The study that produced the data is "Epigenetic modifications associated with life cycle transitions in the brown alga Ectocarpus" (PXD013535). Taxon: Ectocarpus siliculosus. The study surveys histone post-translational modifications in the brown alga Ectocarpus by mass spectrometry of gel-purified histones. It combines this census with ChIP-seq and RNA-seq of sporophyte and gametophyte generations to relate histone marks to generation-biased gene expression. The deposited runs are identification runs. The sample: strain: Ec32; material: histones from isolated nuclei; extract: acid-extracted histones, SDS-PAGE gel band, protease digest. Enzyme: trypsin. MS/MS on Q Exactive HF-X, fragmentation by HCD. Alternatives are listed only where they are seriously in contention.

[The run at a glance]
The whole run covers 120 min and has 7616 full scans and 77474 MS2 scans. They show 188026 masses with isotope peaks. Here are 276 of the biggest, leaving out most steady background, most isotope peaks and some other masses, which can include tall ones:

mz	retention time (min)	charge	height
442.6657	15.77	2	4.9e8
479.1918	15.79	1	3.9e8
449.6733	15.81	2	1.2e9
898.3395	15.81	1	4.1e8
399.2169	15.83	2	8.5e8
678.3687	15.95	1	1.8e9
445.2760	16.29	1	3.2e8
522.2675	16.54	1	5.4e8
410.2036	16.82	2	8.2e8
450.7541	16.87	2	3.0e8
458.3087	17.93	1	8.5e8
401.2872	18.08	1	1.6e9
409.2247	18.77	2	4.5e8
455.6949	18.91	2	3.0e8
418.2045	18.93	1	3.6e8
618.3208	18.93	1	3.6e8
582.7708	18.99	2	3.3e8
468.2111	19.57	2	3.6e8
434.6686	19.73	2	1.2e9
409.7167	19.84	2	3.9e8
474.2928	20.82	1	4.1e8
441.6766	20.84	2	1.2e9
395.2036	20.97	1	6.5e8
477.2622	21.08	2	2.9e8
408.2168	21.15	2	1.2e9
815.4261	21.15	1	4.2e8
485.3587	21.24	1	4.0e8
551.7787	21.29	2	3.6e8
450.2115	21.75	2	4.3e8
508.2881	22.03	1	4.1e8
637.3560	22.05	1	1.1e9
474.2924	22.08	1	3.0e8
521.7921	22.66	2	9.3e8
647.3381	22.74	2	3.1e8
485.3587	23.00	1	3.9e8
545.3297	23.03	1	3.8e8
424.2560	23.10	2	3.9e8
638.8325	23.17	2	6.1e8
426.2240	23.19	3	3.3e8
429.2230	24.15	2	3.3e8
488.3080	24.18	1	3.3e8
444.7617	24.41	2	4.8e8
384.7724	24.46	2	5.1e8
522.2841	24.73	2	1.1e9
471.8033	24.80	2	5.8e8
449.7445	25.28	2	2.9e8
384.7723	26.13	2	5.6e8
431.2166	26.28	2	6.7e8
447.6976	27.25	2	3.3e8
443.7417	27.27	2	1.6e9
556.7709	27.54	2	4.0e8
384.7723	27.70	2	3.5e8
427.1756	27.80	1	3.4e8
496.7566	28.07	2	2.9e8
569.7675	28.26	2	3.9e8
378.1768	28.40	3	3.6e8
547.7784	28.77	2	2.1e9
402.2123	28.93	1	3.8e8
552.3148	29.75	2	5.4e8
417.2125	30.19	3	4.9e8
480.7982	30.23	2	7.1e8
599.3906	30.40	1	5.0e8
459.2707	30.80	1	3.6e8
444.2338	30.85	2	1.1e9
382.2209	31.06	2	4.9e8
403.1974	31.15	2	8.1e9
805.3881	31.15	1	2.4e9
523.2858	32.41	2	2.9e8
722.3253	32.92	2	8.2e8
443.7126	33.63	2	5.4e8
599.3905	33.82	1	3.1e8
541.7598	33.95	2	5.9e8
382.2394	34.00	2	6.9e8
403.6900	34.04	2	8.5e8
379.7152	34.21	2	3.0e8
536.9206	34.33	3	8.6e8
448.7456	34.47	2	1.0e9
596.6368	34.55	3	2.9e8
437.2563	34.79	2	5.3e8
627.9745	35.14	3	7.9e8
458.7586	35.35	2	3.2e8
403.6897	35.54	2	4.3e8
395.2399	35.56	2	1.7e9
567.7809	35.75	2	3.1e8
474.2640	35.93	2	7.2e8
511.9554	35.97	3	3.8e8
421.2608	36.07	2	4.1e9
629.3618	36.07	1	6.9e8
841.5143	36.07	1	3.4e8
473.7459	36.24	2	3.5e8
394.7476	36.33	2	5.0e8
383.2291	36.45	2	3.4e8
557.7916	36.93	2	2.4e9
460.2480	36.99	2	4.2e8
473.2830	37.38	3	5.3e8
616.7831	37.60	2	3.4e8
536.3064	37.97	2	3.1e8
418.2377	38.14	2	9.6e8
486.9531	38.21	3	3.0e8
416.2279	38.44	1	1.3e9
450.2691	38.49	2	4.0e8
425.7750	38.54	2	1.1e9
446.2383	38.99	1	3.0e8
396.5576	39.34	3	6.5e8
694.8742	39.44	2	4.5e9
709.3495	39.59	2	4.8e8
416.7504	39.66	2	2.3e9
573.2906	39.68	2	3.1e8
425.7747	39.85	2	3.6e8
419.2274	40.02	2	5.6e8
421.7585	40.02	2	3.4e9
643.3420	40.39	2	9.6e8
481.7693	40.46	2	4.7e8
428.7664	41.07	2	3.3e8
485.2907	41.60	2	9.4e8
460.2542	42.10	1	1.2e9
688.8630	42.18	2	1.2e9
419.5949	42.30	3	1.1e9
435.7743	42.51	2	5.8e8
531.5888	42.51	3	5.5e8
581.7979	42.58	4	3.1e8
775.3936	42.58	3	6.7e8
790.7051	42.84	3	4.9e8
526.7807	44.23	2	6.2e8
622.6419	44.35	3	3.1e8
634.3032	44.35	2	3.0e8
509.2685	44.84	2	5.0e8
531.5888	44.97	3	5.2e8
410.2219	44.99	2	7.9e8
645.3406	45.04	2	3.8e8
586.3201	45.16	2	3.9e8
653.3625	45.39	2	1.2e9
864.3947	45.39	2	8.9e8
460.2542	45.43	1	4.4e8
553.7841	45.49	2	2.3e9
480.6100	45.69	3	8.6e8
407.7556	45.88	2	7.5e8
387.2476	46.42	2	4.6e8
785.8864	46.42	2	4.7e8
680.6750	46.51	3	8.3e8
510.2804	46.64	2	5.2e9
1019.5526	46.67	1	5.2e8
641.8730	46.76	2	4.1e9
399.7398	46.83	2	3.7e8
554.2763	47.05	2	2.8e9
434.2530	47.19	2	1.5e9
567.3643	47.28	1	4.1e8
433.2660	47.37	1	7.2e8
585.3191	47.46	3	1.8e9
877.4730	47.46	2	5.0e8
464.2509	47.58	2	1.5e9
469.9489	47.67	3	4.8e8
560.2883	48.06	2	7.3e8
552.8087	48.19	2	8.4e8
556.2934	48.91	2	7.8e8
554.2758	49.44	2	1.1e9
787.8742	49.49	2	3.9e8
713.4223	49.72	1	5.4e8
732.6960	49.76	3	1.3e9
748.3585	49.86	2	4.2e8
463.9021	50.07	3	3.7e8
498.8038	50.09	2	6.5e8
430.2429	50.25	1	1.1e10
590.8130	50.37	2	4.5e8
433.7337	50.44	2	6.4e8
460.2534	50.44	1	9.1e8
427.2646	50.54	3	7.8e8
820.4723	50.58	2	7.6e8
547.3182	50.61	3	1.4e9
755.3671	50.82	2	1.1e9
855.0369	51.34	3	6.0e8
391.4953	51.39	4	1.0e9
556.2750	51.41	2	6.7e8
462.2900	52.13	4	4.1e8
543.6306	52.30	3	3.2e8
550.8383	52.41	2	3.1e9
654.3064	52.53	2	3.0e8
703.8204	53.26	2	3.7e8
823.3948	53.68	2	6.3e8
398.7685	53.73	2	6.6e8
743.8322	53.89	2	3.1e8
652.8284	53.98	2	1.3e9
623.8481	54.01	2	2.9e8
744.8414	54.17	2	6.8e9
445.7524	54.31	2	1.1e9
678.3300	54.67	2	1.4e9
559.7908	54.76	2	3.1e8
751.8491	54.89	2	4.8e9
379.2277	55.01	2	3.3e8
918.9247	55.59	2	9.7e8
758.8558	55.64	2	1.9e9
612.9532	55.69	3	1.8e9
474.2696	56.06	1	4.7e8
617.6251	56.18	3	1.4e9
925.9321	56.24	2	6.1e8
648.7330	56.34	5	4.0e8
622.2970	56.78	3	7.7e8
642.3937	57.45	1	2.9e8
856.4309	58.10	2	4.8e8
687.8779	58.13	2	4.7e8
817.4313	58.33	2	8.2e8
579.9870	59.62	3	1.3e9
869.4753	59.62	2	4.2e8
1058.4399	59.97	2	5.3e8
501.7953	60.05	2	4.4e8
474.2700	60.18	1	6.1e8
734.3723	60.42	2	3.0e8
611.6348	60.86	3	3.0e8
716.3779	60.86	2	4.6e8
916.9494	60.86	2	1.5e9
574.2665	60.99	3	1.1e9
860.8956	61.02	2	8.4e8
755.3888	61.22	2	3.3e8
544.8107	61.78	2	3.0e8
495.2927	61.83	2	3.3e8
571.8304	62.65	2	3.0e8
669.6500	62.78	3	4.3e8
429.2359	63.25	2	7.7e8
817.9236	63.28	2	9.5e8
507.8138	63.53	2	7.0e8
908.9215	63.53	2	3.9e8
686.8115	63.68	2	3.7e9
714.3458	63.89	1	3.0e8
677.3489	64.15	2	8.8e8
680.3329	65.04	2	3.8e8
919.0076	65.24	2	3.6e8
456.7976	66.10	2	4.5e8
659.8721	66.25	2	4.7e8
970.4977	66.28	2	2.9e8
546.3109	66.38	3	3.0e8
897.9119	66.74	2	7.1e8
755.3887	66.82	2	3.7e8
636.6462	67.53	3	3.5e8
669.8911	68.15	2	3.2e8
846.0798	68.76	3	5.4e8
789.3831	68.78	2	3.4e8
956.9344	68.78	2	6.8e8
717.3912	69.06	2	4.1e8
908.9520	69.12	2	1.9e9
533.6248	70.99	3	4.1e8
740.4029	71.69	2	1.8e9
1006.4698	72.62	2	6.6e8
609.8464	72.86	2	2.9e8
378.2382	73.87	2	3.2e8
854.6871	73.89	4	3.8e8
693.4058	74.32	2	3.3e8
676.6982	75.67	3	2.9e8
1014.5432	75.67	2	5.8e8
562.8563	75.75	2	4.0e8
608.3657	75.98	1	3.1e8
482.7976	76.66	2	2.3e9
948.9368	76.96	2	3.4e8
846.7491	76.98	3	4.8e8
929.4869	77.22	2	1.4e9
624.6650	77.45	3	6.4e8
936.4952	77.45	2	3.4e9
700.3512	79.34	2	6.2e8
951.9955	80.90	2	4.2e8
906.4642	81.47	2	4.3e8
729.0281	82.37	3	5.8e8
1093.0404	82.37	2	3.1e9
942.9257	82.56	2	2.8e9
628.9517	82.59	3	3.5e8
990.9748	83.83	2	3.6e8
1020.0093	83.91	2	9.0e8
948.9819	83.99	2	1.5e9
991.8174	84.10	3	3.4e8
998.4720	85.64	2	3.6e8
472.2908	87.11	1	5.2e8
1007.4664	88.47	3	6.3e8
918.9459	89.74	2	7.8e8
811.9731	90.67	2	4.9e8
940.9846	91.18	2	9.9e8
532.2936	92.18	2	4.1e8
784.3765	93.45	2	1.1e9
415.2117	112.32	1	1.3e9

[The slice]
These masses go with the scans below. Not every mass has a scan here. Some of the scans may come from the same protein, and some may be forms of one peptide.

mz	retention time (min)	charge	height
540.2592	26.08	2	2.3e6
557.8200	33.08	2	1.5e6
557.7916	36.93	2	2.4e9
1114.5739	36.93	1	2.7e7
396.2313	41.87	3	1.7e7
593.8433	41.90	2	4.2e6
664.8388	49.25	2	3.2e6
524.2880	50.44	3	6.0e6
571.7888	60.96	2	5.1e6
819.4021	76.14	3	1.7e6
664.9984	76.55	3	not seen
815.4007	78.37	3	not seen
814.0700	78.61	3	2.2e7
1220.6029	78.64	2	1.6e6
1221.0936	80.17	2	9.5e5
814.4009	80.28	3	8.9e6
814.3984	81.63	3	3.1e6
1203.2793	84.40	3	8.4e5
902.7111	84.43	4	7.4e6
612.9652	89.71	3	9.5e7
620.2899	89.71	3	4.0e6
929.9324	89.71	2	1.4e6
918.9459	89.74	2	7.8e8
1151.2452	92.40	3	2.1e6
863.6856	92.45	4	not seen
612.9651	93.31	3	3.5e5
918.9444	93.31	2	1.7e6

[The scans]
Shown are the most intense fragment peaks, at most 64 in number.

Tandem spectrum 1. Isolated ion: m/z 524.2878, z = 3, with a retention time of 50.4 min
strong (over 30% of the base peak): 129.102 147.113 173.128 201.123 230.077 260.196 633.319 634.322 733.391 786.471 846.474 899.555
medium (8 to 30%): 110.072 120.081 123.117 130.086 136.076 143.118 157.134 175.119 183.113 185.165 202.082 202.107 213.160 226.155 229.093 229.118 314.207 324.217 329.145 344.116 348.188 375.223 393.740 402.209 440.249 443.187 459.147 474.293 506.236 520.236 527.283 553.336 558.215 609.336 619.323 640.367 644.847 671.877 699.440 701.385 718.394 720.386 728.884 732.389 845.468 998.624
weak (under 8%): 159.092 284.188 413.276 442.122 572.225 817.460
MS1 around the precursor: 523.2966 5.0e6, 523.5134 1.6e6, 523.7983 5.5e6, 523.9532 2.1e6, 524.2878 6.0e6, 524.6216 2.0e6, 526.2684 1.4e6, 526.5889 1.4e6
Explained peaks:
- 129.102: y1-H2O
- 130.086: y1-NH3
- 147.113: y1
- 201.123: a2
- 229.118: b2
- 260.196: y2
- 375.223: y3
- 393.740: y7 2+
- 440.249: internal PKVD
- 443.187: internal DNNV
- 459.147: internal DDNN
- 474.293: y4
- 553.336: internal PKVDL
- 572.225: b5
- 699.440: y6
- 728.884: y13 2+
- 786.471: y7
- 899.555: y8
- 998.624: y9
ID: LDDNNVISPKVDLK with an M+1 precursor
How sure: confident, 99%

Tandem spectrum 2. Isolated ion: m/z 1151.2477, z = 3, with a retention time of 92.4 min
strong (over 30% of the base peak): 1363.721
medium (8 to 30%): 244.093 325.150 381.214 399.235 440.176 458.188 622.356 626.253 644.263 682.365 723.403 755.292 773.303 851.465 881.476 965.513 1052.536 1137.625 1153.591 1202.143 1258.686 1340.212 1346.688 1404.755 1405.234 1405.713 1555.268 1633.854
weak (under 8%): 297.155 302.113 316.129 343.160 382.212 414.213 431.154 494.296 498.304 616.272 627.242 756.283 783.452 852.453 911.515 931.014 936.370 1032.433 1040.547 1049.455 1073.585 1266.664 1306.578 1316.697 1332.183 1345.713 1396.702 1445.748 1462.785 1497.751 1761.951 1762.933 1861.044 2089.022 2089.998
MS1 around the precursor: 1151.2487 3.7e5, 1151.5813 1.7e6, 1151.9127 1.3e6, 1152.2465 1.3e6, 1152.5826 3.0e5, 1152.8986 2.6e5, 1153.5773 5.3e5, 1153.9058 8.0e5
Explained peaks:
- 244.093: b2
- 302.113: internal DW
- 316.129: internal WE
- 325.150: b3-H2O
- 343.160: b3
- 381.214: y3
- 399.235: internal VKGN
- 414.213: internal GAWV
- 431.154: internal DWE
- 440.176: b4-H2O
- 458.188: b4
- 494.296: y4
- 616.272: a5
- 622.356: y6
- 626.253: b5-H2O
- 627.242: b5-NH3
- 644.263: b5
- 682.365: y14 2+
- 723.403: y7
- 755.292: b6-H2O
- 756.283: b6-NH3
- 773.303: b6
- 851.465: y9
- 881.476: y18 2+
- 931.014: y19 2+
- 936.370: b7
- 965.513: y10
- 1032.433: b8-NH3
- 1049.455: b8
- 1052.536: y11
- 1073.585: y21 2+
- 1137.625: y23 2+
- 1153.591: y12
- 1202.143: y24 2+
- 1258.686: y25 2+
- 1266.664: y13
- 1306.578: b11
- 1340.212: y26 2+
- 1345.713: y14-H2O
- 1346.688: y14-NH3
- 1363.721: y14
- 1404.755: y27 2+
- 1445.748: y15-NH3
- 1462.785: y15
- 1497.751: y28 2+
- 1555.268: y29 2+
- 1633.854: y17
- 1761.951: y18
- 1861.044: y19
- 2089.022: b18
ID: ENVDWEYLEGAWVVKGNVPLTSNGATGAISFK
How sure: confident, 99%

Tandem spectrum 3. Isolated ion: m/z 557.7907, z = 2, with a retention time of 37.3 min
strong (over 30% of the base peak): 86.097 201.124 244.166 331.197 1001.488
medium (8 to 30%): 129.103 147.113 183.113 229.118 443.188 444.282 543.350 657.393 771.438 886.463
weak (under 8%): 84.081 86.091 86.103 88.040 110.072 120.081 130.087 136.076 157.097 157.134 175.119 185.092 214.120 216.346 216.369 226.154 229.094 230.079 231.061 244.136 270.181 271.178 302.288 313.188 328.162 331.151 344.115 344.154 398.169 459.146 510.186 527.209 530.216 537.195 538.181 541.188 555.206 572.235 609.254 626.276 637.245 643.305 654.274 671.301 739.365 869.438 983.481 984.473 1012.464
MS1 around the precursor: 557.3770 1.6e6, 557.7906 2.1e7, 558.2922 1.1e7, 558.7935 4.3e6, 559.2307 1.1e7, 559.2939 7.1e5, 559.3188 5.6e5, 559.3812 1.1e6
Explained peaks:
- 84.081: imm K-NH3
- 86.097: imm L/I
- 88.040: imm D
- 129.103: y1-H2O
- 130.087: y1-NH3
- 147.113: y1
- 157.097: internal SP-CO
- 185.092: internal SP
- 201.124: a2
- 214.120: internal NV
- 226.154: y2-H2O
- 229.094: internal NN
- 229.118: b2
- 230.079: internal DN
- 231.061: internal DD
- 244.166: y2
- 313.188: y3-H2O
- 328.162: internal NNV
- 331.197: y3
- 443.188: internal DNNV
- 444.282: y4
- 459.146: internal DDNN
- 543.350: y5
- 555.206: b5-NH3
- 572.235: b5
- 643.305: a6
- 654.274: b6-NH3
- 657.393: y6
- 671.301: b6
- 771.438: y7
- 869.438: y8-NH3
- 886.463: y8
- 983.481: y9-H2O
- 984.473: y9-NH3
- 1001.488: y9
ID: LDDNNVISPK
How sure: confident, 99%

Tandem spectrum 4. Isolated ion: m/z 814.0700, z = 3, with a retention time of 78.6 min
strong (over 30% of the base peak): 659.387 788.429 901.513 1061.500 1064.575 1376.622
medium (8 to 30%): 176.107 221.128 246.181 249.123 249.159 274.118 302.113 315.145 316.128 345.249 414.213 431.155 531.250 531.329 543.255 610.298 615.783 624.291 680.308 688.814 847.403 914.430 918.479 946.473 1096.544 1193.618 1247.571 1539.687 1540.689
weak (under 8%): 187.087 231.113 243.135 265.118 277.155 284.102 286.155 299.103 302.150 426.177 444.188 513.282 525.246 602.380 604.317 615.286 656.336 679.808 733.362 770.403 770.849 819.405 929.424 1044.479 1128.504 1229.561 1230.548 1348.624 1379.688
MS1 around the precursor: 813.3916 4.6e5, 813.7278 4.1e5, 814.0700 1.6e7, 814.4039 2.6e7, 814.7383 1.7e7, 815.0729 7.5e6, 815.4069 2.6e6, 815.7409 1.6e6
Explained peaks:
- 221.128: a2
- 231.113: b2-H2O
- 243.135: internal LE
- 246.181: y2
- 249.123: b2
- 249.159: internal YL-CO
- 274.118: internal DW-CO
- 277.155: internal YL
- 286.155: internal WV
- 302.113: internal DW
- 302.150: b3-H2O
- 315.145: internal GAW
- 316.128: internal WE
- 345.249: y3
- 414.213: internal GAWV
- 431.155: internal DWE
- 444.188: internal EGAW
- 531.250: b9 2+
- 531.329: y4
- 604.317: b5
- 615.286: b10-H2O 2+
- 615.783: b10-NH3 2+
- 624.291: b10 2+
- 659.387: y6
- 679.808: b11-H2O 2+
- 680.308: b11-H2O 2+ isotope
- 688.814: b11 2+
- 733.362: b6
- 788.429: y7
- 819.405: a7
- 847.403: b7
- 901.513: y8
- 918.479: a8
- 946.473: b8
- 1044.479: b9-NH3
- 1061.500: b9
- 1064.575: y9
- 1096.544: y18 2+
- 1193.618: y10
- 1229.561: b10-H2O
- 1230.548: b10-NH3
- 1247.571: b10
- 1348.624: a11
- 1376.622: b11
- 1379.688: y11
- 1539.687: b12
- 1540.689: b12 isotope
ID: FTAQRENVDWEYLEGAWVVK
How sure: confident, 99%

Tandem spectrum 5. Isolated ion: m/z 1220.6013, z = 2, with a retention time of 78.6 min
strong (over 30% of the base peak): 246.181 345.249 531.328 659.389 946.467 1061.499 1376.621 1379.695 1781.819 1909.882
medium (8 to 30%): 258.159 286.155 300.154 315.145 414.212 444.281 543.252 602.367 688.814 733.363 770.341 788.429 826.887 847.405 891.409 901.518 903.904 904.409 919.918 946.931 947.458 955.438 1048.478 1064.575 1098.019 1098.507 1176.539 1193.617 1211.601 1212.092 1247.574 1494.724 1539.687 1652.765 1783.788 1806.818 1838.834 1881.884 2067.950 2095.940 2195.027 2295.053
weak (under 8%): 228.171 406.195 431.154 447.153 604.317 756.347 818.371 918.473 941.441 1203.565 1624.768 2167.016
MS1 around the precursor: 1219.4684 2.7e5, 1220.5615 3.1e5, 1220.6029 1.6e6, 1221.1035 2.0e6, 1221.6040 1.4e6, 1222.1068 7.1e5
The same neutral mass as scan 4, in a different charge state and at about the same time. The peaks in common include scan 4's y3, y4, y6, y7, y8, y9, y10 and y11.
Explained peaks:
- 228.171: y2-H2O
- 246.181: y2
- 258.159: internal WV-CO
- 286.155: internal WV
- 300.154: internal LEG
- 315.145: internal GAW
- 345.249: y3
- 406.195: internal EYL
- 414.212: internal QRE
- 431.154: internal DWE
- 531.328: y4
- 602.367: y5
- 604.317: b5
- 659.389: y6
- 688.814: b11 2+
- 733.363: b6
- 770.341: b12 2+
- 788.429: y7
- 818.371: b13-NH3 2+
- 826.887: b13 2+
- 847.405: b7
- 891.409: b14 2+
- 901.518: y8
- 918.473: a8
- 919.918: b15 2+
- 946.467: b8
- 946.931: b16-NH3 2+
- 955.438: b16 2+
- 1048.478: b17 2+
- 1061.499: b9
- 1064.575: y9
- 1098.019: b18 2+
- 1193.617: y10
- 1211.601: prec-H2O 2+
- 1212.092: prec-NH3 2+
- 1247.574: b10
- 1376.621: b11
- 1379.695: y11
- 1494.724: y12
- 1539.687: b12
- 1624.768: a13
- 1652.765: b13
- 1781.819: b14
- 1838.834: b15
- 1881.884: a16
- 1909.882: b16
- 2067.950: a17
- 2095.940: b17
- 2167.016: a18
- 2195.027: b18
ID: FTAQRENVDWEYLEGAWVVK
How sure: confident, 99%

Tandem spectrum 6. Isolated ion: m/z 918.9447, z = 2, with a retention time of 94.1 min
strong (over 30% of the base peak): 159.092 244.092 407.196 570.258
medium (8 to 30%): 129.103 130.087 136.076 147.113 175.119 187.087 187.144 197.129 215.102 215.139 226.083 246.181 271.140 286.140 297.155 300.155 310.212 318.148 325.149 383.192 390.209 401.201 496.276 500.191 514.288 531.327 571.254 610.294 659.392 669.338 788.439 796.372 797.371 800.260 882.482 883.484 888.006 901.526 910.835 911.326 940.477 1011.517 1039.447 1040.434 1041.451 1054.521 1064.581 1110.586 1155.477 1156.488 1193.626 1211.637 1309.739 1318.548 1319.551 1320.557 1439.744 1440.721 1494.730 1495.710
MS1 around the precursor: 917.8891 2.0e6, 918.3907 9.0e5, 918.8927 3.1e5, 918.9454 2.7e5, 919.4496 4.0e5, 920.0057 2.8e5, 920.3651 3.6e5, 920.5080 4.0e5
Compared with scan 5, this peptide measures about 603.31 Da lighter. Recurring here: that scan's y2, y4, y6, y7, y8, y9, y10 and y12. Moved by the same mass: that scan's b7 to 244.092 (b2 here).
Explained peaks:
- 129.103: y1-H2O
- 130.087: y1-NH3
- 136.076: imm Y
- 147.113: y1
- 159.092: imm W
- 226.083: b2-H2O
- 244.092: b2
- 246.181: y2
- 300.155: internal LEG
- 325.149: b3-H2O
- 531.327: y4
- 659.392: y6
- 788.439: y7
- 901.526: y8
- 1064.581: y9
- 1193.626: y10
- 1494.730: y12
ID: ENVDWEYLEGAWVVK
How sure: confident, 99%

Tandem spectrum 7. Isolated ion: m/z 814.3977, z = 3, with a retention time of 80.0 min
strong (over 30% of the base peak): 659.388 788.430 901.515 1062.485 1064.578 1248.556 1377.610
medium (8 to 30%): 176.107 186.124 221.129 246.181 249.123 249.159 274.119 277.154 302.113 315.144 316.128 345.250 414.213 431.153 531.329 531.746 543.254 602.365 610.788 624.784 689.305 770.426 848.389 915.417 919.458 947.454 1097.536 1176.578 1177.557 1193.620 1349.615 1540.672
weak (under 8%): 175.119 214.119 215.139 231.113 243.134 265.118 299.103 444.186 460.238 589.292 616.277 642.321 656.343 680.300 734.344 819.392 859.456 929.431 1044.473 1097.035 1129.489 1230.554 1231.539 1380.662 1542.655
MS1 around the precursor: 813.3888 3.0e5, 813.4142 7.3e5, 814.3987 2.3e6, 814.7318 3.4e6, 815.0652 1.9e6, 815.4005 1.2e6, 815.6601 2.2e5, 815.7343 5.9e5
Compared with scan 4, the neutral mass is about 0.98 Da heavier. Shared peaks include that scan's y2, y3, y4, y6, y7, y8, y9 and y10. Shifted by that mass, divided by the ion's charge: that scan's b6 to 734.344, b7 to 848.389, b8 to 947.454, b9 to 1062.485, b9 2+ to 531.746.
Explained peaks:
- 186.124: internal NV-CO
- 214.119: internal NV
- 215.139: internal LE-CO
- 221.129: a2
- 231.113: b2-H2O
- 243.134: internal LE
- 246.181: y2
- 249.123: b2
- 249.159: internal YL-CO
- 274.119: internal DW-CO
- 277.154: internal YL
- 302.113: internal DW
- 315.144: internal GAW
- 316.128: internal WE
- 345.250: y3
- 414.213: internal GAWV
- 431.153: internal DWE
- 444.186: internal EGAW
- 531.329: y4
- 531.746: b9 2+
- 602.365: y5
- 616.277: b10-NH3 2+
- 624.784: b10 2+
- 659.388: y6
- 680.300: b11-H2O 2+
- 689.305: b11 2+
- 734.344: b6
- 770.426: y7-H2O
- 788.430: y7
- 848.389: b7
- 901.515: y8
- 919.458: a8
- 947.454: b8
- 1044.473: b9-H2O
- 1062.485: b9
- 1064.578: y9
- 1097.035: y18 2+
- 1097.536: y18 2+ isotope
- 1193.620: y10
- 1230.554: b10-H2O
- 1231.539: b10-NH3
- 1248.556: b10
- 1349.615: a11
- 1377.610: b11
- 1540.672: b12
ID: FTAQ(+0.98)RENVDWEYLEGAWVVK
How sure: likely, 80%
Other possibilities: FTAQREN(+0.98)VDWEYLEGAWVVK, unlikely, 15%

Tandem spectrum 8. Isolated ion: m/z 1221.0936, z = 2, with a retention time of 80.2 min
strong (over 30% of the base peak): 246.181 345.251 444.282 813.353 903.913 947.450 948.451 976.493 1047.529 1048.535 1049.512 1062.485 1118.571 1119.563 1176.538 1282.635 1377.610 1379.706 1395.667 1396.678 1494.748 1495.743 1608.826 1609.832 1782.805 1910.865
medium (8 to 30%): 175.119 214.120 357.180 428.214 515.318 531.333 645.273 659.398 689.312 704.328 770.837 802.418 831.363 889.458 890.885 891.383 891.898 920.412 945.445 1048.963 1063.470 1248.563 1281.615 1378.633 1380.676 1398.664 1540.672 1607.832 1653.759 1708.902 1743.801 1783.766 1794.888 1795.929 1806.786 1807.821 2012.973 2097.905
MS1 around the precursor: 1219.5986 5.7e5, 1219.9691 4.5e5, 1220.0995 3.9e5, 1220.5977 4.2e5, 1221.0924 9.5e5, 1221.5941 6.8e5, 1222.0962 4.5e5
Compared with scan 4, this peptide measures about 0.98 Da heavier. The peaks in common include scan 4's y2, y3, y4, y6 and y11. Shifted by that mass, divided by the ion's charge: scan 4's b8 to 947.450, b9 to 1062.485, b10 to 1248.563, b11 to 1377.610, b11 2+ to 689.312.
Explained peaks:
- 246.181: y2
- 345.251: y3
- 531.333: y4
- 659.398: y6
- 689.312: b11 2+
- 770.837: b12 2+
- 831.363: b7-NH3
- 891.898: b14 2+
- 920.412: b15 2+
- 947.450: b8
- 948.451: b8 isotope
- 1048.963: b17 2+
- 1062.485: b9
- 1248.563: b10
- 1377.610: b11
- 1379.706: y11
- 1494.748: y12
- 1540.672: b12
- 1653.759: b13
- 1782.805: b14
- 1910.865: b16
ID: FTAQ(+0.98)RENVDWEYLEGAWVVK
How sure: likely, 70%
Other possibilities: FTAQREN(+0.98)VDWEYLEGAWVVK, unlikely, 25%

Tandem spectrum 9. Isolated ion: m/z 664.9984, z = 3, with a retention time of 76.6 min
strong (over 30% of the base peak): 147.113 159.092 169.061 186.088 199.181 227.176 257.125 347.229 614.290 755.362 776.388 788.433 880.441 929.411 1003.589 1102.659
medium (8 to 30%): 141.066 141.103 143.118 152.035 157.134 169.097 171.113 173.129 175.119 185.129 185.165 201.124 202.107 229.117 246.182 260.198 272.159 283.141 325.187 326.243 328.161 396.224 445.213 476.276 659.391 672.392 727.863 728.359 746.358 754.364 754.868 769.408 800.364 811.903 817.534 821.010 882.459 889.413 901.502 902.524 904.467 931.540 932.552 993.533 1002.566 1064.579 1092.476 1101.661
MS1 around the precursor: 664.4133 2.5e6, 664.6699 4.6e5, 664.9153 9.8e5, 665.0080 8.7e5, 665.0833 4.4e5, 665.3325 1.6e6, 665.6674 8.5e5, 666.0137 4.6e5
Relative to scan 6, this peptide measures about 156.10 Da heavier. Recurring here: that scan's y1, y2, y6, y7 and y9.
Explained peaks:
- 147.113: y1
- 159.092: imm W
- 173.129: y3 2+
- 246.182: y2
- 614.290: b5
- 659.391: y6
- 788.433: y7
- 800.364: b6
- 929.411: b7
- 1064.579: y9
- 1092.476: b8
ID: RENVDWEYLEGAWVVK
How sure: confident, 99%

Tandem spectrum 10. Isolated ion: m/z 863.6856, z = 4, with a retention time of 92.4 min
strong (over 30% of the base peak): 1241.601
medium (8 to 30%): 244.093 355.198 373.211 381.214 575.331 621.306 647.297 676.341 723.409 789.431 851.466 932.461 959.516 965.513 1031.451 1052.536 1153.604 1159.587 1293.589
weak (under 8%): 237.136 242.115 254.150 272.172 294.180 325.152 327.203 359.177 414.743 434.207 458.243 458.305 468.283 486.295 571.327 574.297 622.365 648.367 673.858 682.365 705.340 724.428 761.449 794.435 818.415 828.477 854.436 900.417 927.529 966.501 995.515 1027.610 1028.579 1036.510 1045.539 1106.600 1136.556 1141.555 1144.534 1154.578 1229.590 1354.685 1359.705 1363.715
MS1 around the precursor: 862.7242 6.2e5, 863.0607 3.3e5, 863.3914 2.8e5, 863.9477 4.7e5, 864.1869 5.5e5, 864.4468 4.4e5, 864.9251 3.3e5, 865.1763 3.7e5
The same neutral mass as scan 2, in a different charge state and at about the same time. Shared peaks include that scan's y6, y7, y9, y10, y11, y12, y14 and y14 2+.
Explained peaks:
- 244.093: b2
- 294.180: y2
- 325.152: b3-H2O
- 381.214: y3
- 622.365: y6
- 673.858: y14-NH3 2+
- 682.365: y14 2+
- 723.409: y7
- 794.435: y8
- 851.466: y9
- 965.513: y10
- 1031.451: b8-H2O
- 1036.510: b18-NH3 2+
- 1052.536: y11
- 1136.556: y12-NH3
- 1141.555: b20-NH3 2+
- 1153.604: y12
- 1363.715: y14
ID: ENVDWEYLEGAWVVKGNVPLTSNGATGAISFK
How sure: probable, 90%
Another precursor seems to contribute: HVPAAVPGVMFLSGGMSEEEASINLNLMNSTPR/4 at m/z 864.67, with b2 237.136, y2 272.172, y5 574.297, b6 575.331, y6 705.340, y7 818.415, b9 828.477, y8 932.461, b10 959.516, y10 1159.587, y12 1359.705

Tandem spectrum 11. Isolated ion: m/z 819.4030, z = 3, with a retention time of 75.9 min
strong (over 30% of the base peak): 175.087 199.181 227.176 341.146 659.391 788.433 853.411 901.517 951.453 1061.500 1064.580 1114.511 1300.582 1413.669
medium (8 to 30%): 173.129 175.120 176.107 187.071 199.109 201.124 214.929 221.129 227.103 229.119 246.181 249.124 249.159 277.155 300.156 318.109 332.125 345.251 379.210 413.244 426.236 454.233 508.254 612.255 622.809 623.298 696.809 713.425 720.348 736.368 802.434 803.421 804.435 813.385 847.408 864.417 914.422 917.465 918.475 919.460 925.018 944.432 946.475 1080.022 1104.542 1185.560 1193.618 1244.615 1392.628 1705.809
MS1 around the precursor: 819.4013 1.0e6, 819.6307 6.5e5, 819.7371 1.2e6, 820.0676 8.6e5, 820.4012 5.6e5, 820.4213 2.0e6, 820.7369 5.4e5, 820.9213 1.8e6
Compared with scan 4, the neutral mass is about 16.00 Da heavier. Shared peaks include that scan's b9, y2, y3, y6, y7, y8, y9 and y10. Moved by the same mass, divided by the ion's charge: scan 4's b11 to 1392.628, b11 2+ to 696.809, y18 2+ to 1104.542.
Explained peaks:
- 173.129: y3 2+
- 221.129: a2
- 246.181: y2
- 249.124: b2
- 300.156: internal LEG
- 345.251: y3
- 659.391: y6
- 696.809: b11 2+
- 788.433: y7
- 847.408: b7
- 853.411: y14-H2O 2+
- 901.517: y8
- 918.475: a8
- 946.475: b8
- 1061.500: b9
- 1064.580: y9
- 1104.542: y18 2+
- 1193.618: y10
- 1392.628: b11
- 1705.809: y14-H2O
ID: FTAQRENVDW(+15.99)EYLEGAWVVK
How sure: probable, 90%

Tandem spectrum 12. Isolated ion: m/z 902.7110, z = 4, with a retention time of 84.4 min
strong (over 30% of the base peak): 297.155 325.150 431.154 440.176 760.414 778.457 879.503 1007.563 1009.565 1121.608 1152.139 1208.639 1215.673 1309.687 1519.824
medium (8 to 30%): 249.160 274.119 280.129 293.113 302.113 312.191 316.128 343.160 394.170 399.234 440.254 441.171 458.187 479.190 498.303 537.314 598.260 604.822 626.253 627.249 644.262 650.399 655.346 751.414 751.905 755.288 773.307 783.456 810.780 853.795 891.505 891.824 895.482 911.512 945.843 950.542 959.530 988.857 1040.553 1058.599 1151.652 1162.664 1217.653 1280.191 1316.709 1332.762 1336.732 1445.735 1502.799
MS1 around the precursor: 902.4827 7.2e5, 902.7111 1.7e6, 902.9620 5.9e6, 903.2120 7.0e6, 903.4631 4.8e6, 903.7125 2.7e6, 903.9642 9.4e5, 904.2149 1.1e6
Compared with scan 2, the neutral mass is about 156.09 Da heavier. The peaks in common include scan 2's b3, b4, b5 and b6. Moved by the same mass: that scan's y3 to 537.314 (y4 here), y4 to 650.399 (y5 here), y6 to 778.457 (y7 here), y7 to 879.503 (y8 here), y9 to 1007.563 (y10 here).
Explained peaks:
- 274.119: internal DW-CO
- 293.113: internal EY
- 302.113: internal DW
- 312.191: internal PLT
- 316.128: internal WE
- 325.150: b3-H2O
- 343.160: b3
- 399.234: internal VKGN
- 431.154: internal DWE
- 440.176: b4-H2O
- 440.254: y8 2+
- 458.187: b4
- 479.190: internal WEY
- 537.314: y4
- 604.822: y12 2+
- 626.253: b5-H2O
- 644.262: b5
- 650.399: y5
- 655.346: y13 2+
- 751.414: y15-H2O 2+
- 751.905: y15-NH3 2+
- 760.414: y15 2+
- 773.307: b6
- 778.457: y7
- 810.780: y24 3+
- 853.795: y25 3+
- 879.503: y8
- 895.482: y18 2+
- 945.843: y27 3+
- 950.542: y9
- 959.530: y19 2+
- 988.857: y28 3+
- 1007.563: y10
- 1058.599: y21 2+
- 1121.608: y11
- 1208.639: y12
- 1215.673: y24 2+
- 1280.191: y25 2+
- 1309.687: y13
- 1336.732: y26 2+
- 1502.799: y15-NH3
- 1519.824: y15
ID: ENVDWEYLEGAWVVKGNVPLTSNGATGAISFKR
How sure: confident, 99%

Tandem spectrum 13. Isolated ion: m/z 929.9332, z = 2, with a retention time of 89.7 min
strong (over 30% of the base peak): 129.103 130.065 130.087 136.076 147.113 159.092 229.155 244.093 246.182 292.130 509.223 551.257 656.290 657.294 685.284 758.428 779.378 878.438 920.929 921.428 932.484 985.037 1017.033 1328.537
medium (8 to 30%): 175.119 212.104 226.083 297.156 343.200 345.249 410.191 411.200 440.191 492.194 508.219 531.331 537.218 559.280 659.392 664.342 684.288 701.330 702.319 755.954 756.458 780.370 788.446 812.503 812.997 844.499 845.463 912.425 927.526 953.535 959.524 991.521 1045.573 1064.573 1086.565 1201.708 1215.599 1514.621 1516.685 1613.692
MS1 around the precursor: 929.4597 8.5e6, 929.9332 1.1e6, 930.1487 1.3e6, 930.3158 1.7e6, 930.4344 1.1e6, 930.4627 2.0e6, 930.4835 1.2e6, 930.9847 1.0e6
Compared with scan 6, the neutral mass is about 21.98 Da heavier. Shared peaks include scan 6's b2, y1, y2, y4, y6 and y9. Shifted by that mass: scan 6's y10 to 1215.599, y12 to 1516.685.
Explained peaks:
- 129.103: y1-H2O
- 130.087: y1-NH3
- 136.076: imm Y
- 147.113: y1
- 159.092: imm W
- 226.083: b2-H2O
- 229.155: y2-NH3
- 244.093: b2
- 246.182: y2
- 345.249: y3
- 531.331: y4
- 659.392: y6
- 920.929: prec-H2O 2+
- 921.428: prec-NH3 2+
- 1064.573: y9
- 1215.599: y10
- 1328.537: b11
- 1514.621: b12
- 1516.685: y12
- 1613.692: b13
ID: ENVDWEYLEGAWVVK and a sodium ion in place of a proton (+21.982 Da), position not fixed by the fragments
How sure: probable, 90%

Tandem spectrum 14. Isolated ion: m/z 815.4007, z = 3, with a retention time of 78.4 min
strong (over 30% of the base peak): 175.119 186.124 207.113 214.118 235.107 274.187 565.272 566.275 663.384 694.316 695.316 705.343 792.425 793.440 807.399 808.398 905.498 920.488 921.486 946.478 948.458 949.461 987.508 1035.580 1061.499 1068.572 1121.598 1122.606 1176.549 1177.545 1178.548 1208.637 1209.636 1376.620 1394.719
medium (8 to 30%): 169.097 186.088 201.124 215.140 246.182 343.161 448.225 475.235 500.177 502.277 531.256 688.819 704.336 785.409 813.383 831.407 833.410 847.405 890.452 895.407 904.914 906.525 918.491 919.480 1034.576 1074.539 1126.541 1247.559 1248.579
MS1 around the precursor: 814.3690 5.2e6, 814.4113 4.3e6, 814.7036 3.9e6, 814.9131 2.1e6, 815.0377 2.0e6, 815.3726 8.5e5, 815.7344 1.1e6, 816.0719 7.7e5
Compared with scan 4, the neutral mass is about 3.99 Da heavier. Shared peaks include that scan's b7, b8, b9, b9 2+, b10, b11, b11 2+ and y2. Shifted by that mass: scan 4's y6 to 663.384, y7 to 792.425, y8 to 905.498, y9 to 1068.572.
Explained peaks:
- 246.182: y2
- 448.225: b4
- 531.256: b9 2+
- 663.384: y6
- 688.819: b11 2+
- 792.425: y7
- 847.405: b7
- 905.498: y8
- 946.478: b8
- 1061.499: b9
- 1068.572: y9
- 1247.559: b10
- 1376.620: b11
ID: FTAQRENVDWEYLEGAW(+3.99)VVK
How sure: probable, 85%

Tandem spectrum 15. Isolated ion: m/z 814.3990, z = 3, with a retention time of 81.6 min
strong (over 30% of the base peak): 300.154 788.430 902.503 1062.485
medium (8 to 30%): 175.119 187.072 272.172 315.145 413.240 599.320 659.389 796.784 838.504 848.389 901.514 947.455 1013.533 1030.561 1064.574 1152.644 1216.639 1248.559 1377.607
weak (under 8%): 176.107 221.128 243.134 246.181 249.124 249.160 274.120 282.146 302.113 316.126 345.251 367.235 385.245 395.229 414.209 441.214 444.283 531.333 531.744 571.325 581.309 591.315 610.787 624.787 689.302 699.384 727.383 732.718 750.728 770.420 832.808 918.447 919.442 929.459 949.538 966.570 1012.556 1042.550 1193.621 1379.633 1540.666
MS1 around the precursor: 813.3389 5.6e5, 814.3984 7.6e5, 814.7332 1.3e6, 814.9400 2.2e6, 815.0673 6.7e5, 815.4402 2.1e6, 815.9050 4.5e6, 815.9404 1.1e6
Against scan 4, the neutral mass is about 0.99 Da heavier. Shared peaks include scan 4's y2, y3, y4, y6, y7, y8, y9 and y10. Shifted by that mass, divided by the ion's charge: that scan's b7 to 848.389, b8 to 947.455, b9 to 1062.485, b9 2+ to 531.744, b10 to 1248.559.
Explained peaks:
- 221.128: a2
- 246.181: y2
- 249.124: b2
- 282.146: internal LEG-H2O
- 300.154: internal LEG
- 315.145: internal GAW
- 345.251: y3
- 414.209: internal QRE
- 531.333: y4
- 531.744: b9 2+
- 624.787: b10 2+
- 659.389: y6
- 689.302: b11 2+
- 770.420: y7-H2O
- 788.430: y7
- 848.389: b7
- 901.514: y8
- 919.442: y15 2+
- 929.459: b8-H2O
- 947.455: b8
- 1062.485: b9
- 1064.574: y9
- 1193.621: y10
- 1248.559: b10
- 1377.607: b11
- 1540.666: b12
ID: FTAQREN(+0.98)VDWEYLEGAWVVK
How sure: likely, 65%
Other possibilities: FTAQ(+0.98)RENVDWEYLEGAWVVK, unlikely, 30%

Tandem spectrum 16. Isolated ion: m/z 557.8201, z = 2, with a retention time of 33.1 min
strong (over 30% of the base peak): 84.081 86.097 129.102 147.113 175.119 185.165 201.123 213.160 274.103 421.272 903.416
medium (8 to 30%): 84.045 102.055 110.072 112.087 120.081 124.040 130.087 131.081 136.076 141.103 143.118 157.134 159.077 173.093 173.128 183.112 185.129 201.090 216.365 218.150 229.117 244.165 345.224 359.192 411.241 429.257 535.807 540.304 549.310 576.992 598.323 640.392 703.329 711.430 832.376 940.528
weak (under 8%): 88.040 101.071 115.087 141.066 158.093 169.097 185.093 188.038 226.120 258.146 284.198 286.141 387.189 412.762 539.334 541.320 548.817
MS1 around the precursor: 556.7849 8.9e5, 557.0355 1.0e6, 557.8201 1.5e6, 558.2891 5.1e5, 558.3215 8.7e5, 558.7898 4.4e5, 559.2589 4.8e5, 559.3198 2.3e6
Explained peaks:
- 86.097: imm L/I
- 88.040: imm D
- 112.087: imm R-NH3
- 131.081: a2
- 141.066: b2-H2O
- 158.093: y1-NH3
- 159.077: b2
- 175.119: y1
- 274.103: b3
- 286.141: internal GDI
- 359.192: a4
- 387.189: b4
- 412.762: y7-NH3 2+
- 421.272: y7 2+
- 541.320: y4-NH3
- 548.817: prec-H2O 2+
- 549.310: prec-NH3 2+
- 640.392: y5-NH3
- 711.430: y6-NH3
- 940.528: b9
ID: TGDIAVRLNR
How sure: probable, 90%
Another precursor seems to contribute: VLAEENDGIR/2 at m/z 558.29, with b2 213.160, b3 284.198, y3 345.224, y7 832.376, y8 903.416

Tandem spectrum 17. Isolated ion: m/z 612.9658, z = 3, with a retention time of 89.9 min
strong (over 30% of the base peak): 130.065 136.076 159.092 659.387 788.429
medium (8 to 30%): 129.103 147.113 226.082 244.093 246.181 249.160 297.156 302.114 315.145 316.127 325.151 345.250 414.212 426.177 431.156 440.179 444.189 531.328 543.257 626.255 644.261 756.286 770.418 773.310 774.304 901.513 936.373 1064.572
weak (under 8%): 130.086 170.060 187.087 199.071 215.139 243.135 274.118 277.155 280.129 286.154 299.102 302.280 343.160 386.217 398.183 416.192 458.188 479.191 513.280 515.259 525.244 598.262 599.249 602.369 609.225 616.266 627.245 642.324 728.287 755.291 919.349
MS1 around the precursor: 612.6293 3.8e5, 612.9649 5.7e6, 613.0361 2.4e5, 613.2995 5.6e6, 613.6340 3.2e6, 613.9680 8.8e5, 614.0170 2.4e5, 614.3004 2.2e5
Same neutral mass as scan 6, at another charge, but 4 min earlier. Shared peaks include that scan's b2, y1, y2, y4, y6, y7, y8 and y9.
Explained peaks:
- 129.103: y1-H2O
- 130.086: y1-NH3
- 136.076: imm Y
- 147.113: y1
- 159.092: imm W
- 215.139: internal LE-CO
- 226.082: b2-H2O
- 243.135: internal LE
- 244.093: b2
- 246.181: y2
- 249.160: internal YL-CO
- 274.118: internal DW-CO
- 277.155: internal YL
- 286.154: internal WV
- 302.114: internal DW
- 315.145: internal GAW
- 316.127: internal WE
- 325.151: b3-H2O
- 343.160: b3
- 345.250: y3
- 414.212: internal GAWV
- 431.156: internal DWE
- 440.179: b4-H2O
- 444.189: internal EGAW
- 458.188: b4
- 479.191: internal WEY
- 531.328: y4
- 602.369: y5
- 626.255: b5-H2O
- 627.245: b5-NH3
- 644.261: b5
- 659.387: y6
- 756.286: b6-NH3
- 770.418: y7-H2O
- 773.310: b6
- 788.429: y7
- 901.513: y8
- 919.349: b7-NH3
- 936.373: b7
- 1064.572: y9
ID: ENVDWEYLEGAWVVK
How sure: confident, 99%

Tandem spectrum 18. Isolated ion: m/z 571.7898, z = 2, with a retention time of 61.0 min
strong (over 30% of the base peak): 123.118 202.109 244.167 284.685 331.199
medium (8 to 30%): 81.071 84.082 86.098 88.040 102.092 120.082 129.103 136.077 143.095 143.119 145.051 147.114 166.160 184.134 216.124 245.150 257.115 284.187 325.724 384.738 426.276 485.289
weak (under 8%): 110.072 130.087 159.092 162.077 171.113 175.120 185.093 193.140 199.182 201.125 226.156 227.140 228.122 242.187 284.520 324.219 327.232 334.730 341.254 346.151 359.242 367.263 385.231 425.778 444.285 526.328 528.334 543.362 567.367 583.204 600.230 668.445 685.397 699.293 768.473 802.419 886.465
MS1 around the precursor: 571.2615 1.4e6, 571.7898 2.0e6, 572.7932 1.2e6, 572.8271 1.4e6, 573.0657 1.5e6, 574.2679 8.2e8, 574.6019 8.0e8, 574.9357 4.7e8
Against scan 3, the neutral mass is about 28.00 Da heavier. Recurring here: that scan's y1, y2, y3, y4 and y8. Moved by the same mass: that scan's b2 to 257.115, b5 to 600.230, b6 to 699.293.
Explained peaks:
- 84.082: imm K-NH3
- 86.098: imm L/I
- 88.040: imm D
- 129.103: y1-H2O
- 130.087: y1-NH3
- 147.114: y1
- 226.156: y2-H2O
- 227.140: y2-NH3
- 244.167: y2
- 257.115: b2
- 331.199: y3
- 426.276: y4-H2O
- 444.285: y4
- 526.328: y5-NH3
- 583.204: b5-NH3
- 600.230: b5
- 699.293: b6
- 886.465: y8
ID: (+27.99)-LDDNNVISPK
How sure: probable, 85%

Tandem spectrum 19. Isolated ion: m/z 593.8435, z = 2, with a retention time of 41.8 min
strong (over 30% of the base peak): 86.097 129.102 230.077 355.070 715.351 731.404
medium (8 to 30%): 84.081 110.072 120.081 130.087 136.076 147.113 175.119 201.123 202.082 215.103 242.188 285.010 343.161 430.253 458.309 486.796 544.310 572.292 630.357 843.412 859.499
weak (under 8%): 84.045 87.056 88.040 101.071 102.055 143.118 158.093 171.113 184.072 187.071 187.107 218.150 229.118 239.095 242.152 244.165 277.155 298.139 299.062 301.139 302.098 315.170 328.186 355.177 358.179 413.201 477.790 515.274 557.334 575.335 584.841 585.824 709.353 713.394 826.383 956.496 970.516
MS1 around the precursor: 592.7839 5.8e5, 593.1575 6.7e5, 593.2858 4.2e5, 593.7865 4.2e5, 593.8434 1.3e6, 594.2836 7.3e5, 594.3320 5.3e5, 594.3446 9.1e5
Explained peaks:
- 84.081: imm K-NH3
- 86.097: imm L/I
- 88.040: imm D
- 158.093: y1-NH3
- 175.119: y1
- 187.107: a2
- 215.103: b2
- 328.186: b3
- 430.253: y8 2+
- 458.309: y4
- 477.790: y9-H2O 2+
- 486.796: y9 2+
- 544.310: y10 2+
- 557.334: b5
- 584.841: prec-H2O 2+
- 630.357: y6
- 713.394: y7-H2O
- 731.404: y7
- 859.499: y8
ID: VDLKTGDIAVR
How sure: confident, 99%

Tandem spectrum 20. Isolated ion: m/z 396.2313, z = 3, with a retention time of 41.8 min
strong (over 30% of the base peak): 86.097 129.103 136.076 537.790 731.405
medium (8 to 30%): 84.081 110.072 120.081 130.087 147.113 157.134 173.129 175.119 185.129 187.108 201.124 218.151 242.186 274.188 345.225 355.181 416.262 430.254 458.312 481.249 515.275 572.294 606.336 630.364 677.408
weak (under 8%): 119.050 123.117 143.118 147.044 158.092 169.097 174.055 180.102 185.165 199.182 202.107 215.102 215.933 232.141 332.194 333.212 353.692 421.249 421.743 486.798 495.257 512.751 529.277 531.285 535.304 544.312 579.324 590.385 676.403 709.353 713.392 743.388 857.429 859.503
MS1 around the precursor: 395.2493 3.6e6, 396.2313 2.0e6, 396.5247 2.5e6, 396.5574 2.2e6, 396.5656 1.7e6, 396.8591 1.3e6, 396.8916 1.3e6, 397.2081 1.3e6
The same neutral mass as scan 19, in a different charge state and at about the same time. Shared peaks include scan 19's y1, y4, y6, y7, y8, y8 2+, y9 2+ and y10 2+.
Explained peaks:
- 84.081: imm K-NH3
- 86.097: imm L/I
- 158.092: y1-NH3
- 175.119: y1
- 187.108: a2
- 215.102: b2
- 274.188: y2
- 345.225: y3
- 421.249: y8-H2O 2+
- 421.743: y8-NH3 2+
- 430.254: y8 2+
- 458.312: y4
- 486.798: y9 2+
- 535.304: y10-H2O 2+
- 544.312: y10 2+
- 630.364: y6
- 713.392: y7-H2O
- 731.405: y7
- 859.503: y8
ID: VDLKTGDIAVR
How sure: confident, 99%

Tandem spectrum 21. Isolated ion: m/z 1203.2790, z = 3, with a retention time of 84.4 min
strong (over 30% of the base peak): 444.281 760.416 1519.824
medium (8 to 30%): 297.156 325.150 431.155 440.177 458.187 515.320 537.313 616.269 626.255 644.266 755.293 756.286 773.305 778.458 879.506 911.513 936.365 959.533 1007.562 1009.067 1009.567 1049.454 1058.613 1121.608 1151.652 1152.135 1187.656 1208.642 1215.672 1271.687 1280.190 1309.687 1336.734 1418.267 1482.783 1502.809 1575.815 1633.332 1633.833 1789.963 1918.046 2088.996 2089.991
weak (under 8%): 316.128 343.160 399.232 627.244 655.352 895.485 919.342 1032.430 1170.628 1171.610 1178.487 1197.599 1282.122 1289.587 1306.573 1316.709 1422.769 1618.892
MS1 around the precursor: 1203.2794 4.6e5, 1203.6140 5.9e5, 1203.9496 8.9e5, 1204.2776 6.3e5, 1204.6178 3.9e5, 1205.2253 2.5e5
Same neutral mass as scan 12, at another charge and at about the same time. Shared peaks include scan 12's y15, y15 2+, y18 2+, y19 2+, y21 2+, y24 2+, y25 2+ and y26 2+.
Explained peaks:
- 316.128: internal WE
- 325.150: b3-H2O
- 343.160: b3
- 431.155: internal DWE
- 440.177: b4-H2O
- 458.187: b4
- 537.313: y4
- 616.269: a5
- 626.255: b5-H2O
- 627.244: b5-NH3
- 644.266: b5
- 655.352: y13 2+
- 755.293: b6-H2O
- 756.286: b6-NH3
- 760.416: y15 2+
- 773.305: b6
- 778.458: y7
- 879.506: y8
- 895.485: y18 2+
- 919.342: b7-NH3
- 936.365: b7
- 959.533: y19 2+
- 1007.562: y10
- 1009.067: y20 2+
- 1009.567: y20 2+ isotope
- 1032.430: b8-NH3
- 1049.454: b8
- 1058.613: y21 2+
- 1121.608: y11
- 1151.652: y22 2+
- 1178.487: b9
- 1197.599: prec-NH3 3+
- 1208.642: y12
- 1215.672: y24 2+
- 1271.687: y25-NH3 2+
- 1280.190: y25 2+
- 1306.573: b11
- 1309.687: y13
- 1336.734: y26 2+
- 1418.267: y27 2+
- 1422.769: y14
- 1482.783: y28 2+
- 1502.809: y15-NH3
- 1519.824: y15
- 1575.815: y29 2+
- 1618.892: y16
- 1633.332: y30 2+
- 1633.833: y30 2+ isotope
- 1789.963: y18
- 1918.046: y19
- 2088.996: b18
- 2089.991: b18 isotope
ID: ENVDWEYLEGAWVVKGNVPLTSNGATGAISFKR
How sure: confident, 99%

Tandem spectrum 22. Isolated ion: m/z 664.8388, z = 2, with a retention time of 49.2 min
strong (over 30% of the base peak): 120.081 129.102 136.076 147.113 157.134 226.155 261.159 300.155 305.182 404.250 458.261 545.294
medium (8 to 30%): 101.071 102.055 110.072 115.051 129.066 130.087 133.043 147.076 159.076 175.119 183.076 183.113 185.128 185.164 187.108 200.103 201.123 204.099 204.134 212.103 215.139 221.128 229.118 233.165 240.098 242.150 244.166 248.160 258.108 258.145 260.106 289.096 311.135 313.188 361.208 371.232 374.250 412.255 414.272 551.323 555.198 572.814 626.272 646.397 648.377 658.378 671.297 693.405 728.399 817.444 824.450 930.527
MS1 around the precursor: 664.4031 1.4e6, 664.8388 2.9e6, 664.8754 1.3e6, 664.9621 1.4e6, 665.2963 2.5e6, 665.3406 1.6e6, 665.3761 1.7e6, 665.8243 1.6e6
Compared with scan 3, this peptide measures about 214.10 Da heavier. Shared peaks include scan 3's b2 and b6. Moved by the same mass: that scan's y1 to 361.208 (y3 here), y2 to 458.261 (y4 here), y3 to 545.294 (y5 here), y4 to 658.378 (y6 here).
Explained peaks:
- 201.123: a2
- 229.118: b2
- 361.208: y3
- 458.261: y4
- 545.294: y5
- 555.198: b5-NH3
- 658.378: y6
- 671.297: b6
ID: LDDNNVISPKVD
How sure: probable, 85%

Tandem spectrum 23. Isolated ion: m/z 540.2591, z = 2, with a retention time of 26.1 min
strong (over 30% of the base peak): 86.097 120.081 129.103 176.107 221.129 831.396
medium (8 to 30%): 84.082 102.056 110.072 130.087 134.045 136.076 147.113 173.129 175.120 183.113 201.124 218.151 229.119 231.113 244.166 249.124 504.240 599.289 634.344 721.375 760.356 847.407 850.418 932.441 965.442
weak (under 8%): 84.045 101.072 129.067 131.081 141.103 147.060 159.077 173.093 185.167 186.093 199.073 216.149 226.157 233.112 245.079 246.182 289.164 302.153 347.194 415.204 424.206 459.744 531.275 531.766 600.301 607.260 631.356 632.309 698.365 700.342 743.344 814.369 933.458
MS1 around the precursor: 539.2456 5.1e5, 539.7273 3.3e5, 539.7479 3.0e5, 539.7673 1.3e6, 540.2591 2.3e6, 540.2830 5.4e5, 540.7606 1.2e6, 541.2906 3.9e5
Explained peaks:
- 84.045: imm E-H2O
- 101.072: imm Q
- 102.056: imm E
- 120.081: imm F
- 134.045: y1
- 221.129: a2
- 231.113: b2-H2O
- 233.112: y2
- 249.124: b2
- 302.153: b3-H2O
- 415.204: b7-H2O 2+
- 424.206: b7 2+
- 632.309: y5
- 743.344: y6-NH3
- 760.356: y6
- 814.369: y7-NH3
- 831.396: y7
- 847.407: b7
- 932.441: y8
ID: FTAQRENVD
How sure: confident, 99%

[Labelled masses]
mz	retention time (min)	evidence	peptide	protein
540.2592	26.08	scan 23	FTAQRENVD	Adhesin domain-containing protein (D8LJ91)
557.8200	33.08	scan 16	TGDIAVRLNR	Adhesin domain-containing protein (D8LJ91)
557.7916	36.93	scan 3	LDDNNVISPK	Adhesin domain-containing protein (D8LJ91)
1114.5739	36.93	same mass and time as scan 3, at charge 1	LDDNNVISPK	Adhesin domain-containing protein (D8LJ91)
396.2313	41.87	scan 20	VDLKTGDIAVR	Adhesin domain-containing protein (D8LJ91)
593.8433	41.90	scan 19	VDLKTGDIAVR	Adhesin domain-containing protein (D8LJ91)
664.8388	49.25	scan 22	LDDNNVISPKVD	Adhesin domain-containing protein (D8LJ91)
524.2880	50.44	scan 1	LDDNNVISPKVDLK with an M+1 precursor	Adhesin domain-containing protein (D8LJ91)
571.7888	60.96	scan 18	(+27.99)-LDDNNVISPK	Adhesin domain-containing protein (D8LJ91)
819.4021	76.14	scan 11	FTAQRENVDW(+15.99)EYLEGAWVVK	Adhesin domain-containing protein (D8LJ91)
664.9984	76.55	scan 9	RENVDWEYLEGAWVVK	Adhesin domain-containing protein (D8LJ91)
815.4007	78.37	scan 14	FTAQRENVDWEYLEGAW(+3.99)VVK	Adhesin domain-containing protein (D8LJ91)
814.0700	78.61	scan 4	FTAQRENVDWEYLEGAWVVK	Adhesin domain-containing protein (D8LJ91)
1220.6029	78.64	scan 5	FTAQRENVDWEYLEGAWVVK	Adhesin domain-containing protein (D8LJ91)
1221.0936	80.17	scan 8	FTAQ(+0.98)RENVDWEYLEGAWVVK (site uncertain)	Adhesin domain-containing protein (D8LJ91)
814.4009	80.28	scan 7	FTAQ(+0.98)RENVDWEYLEGAWVVK (site uncertain)	Adhesin domain-containing protein (D8LJ91)
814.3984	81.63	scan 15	FTAQREN(+0.98)VDWEYLEGAWVVK (site uncertain)	Adhesin domain-containing protein (D8LJ91)
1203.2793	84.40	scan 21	ENVDWEYLEGAWVVKGNVPLTSNGATGAISFKR	Adhesin domain-containing protein (D8LJ91)
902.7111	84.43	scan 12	ENVDWEYLEGAWVVKGNVPLTSNGATGAISFKR	Adhesin domain-containing protein (D8LJ91)
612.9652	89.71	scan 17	ENVDWEYLEGAWVVK	Adhesin domain-containing protein (D8LJ91)
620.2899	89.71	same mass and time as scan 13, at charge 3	ENVDWEYLEGAWVVK plus a sodium ion in place of a proton (+21.982 Da), site not determined	Adhesin domain-containing protein (D8LJ91)
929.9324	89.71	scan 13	ENVDWEYLEGAWVVK, carrying a sodium ion in place of a proton (+21.982 Da) at an undetermined site	Adhesin domain-containing protein (D8LJ91)
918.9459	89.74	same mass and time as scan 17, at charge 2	ENVDWEYLEGAWVVK	Adhesin domain-containing protein (D8LJ91)
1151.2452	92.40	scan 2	ENVDWEYLEGAWVVKGNVPLTSNGATGAISFK	Adhesin domain-containing protein (D8LJ91)
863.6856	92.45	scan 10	ENVDWEYLEGAWVVKGNVPLTSNGATGAISFK	Adhesin domain-containing protein (D8LJ91)
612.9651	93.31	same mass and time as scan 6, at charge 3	ENVDWEYLEGAWVVK	Adhesin domain-containing protein (D8LJ91)
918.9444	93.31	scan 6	ENVDWEYLEGAWVVK	Adhesin domain-containing protein (D8LJ91)

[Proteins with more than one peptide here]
- Scans 1, 2, 3, 4, 5, 6, 7, 8, 9, 10, 11, 12, 13, 14, 15, 16, 17, 18, 19, 20, 21, 22 and 23: 11 peptides of Adhesin domain-containing protein (Esi_0024_0144, D8LJ91). These scans cover residues 218-241 and 251-288 of its 292 residues.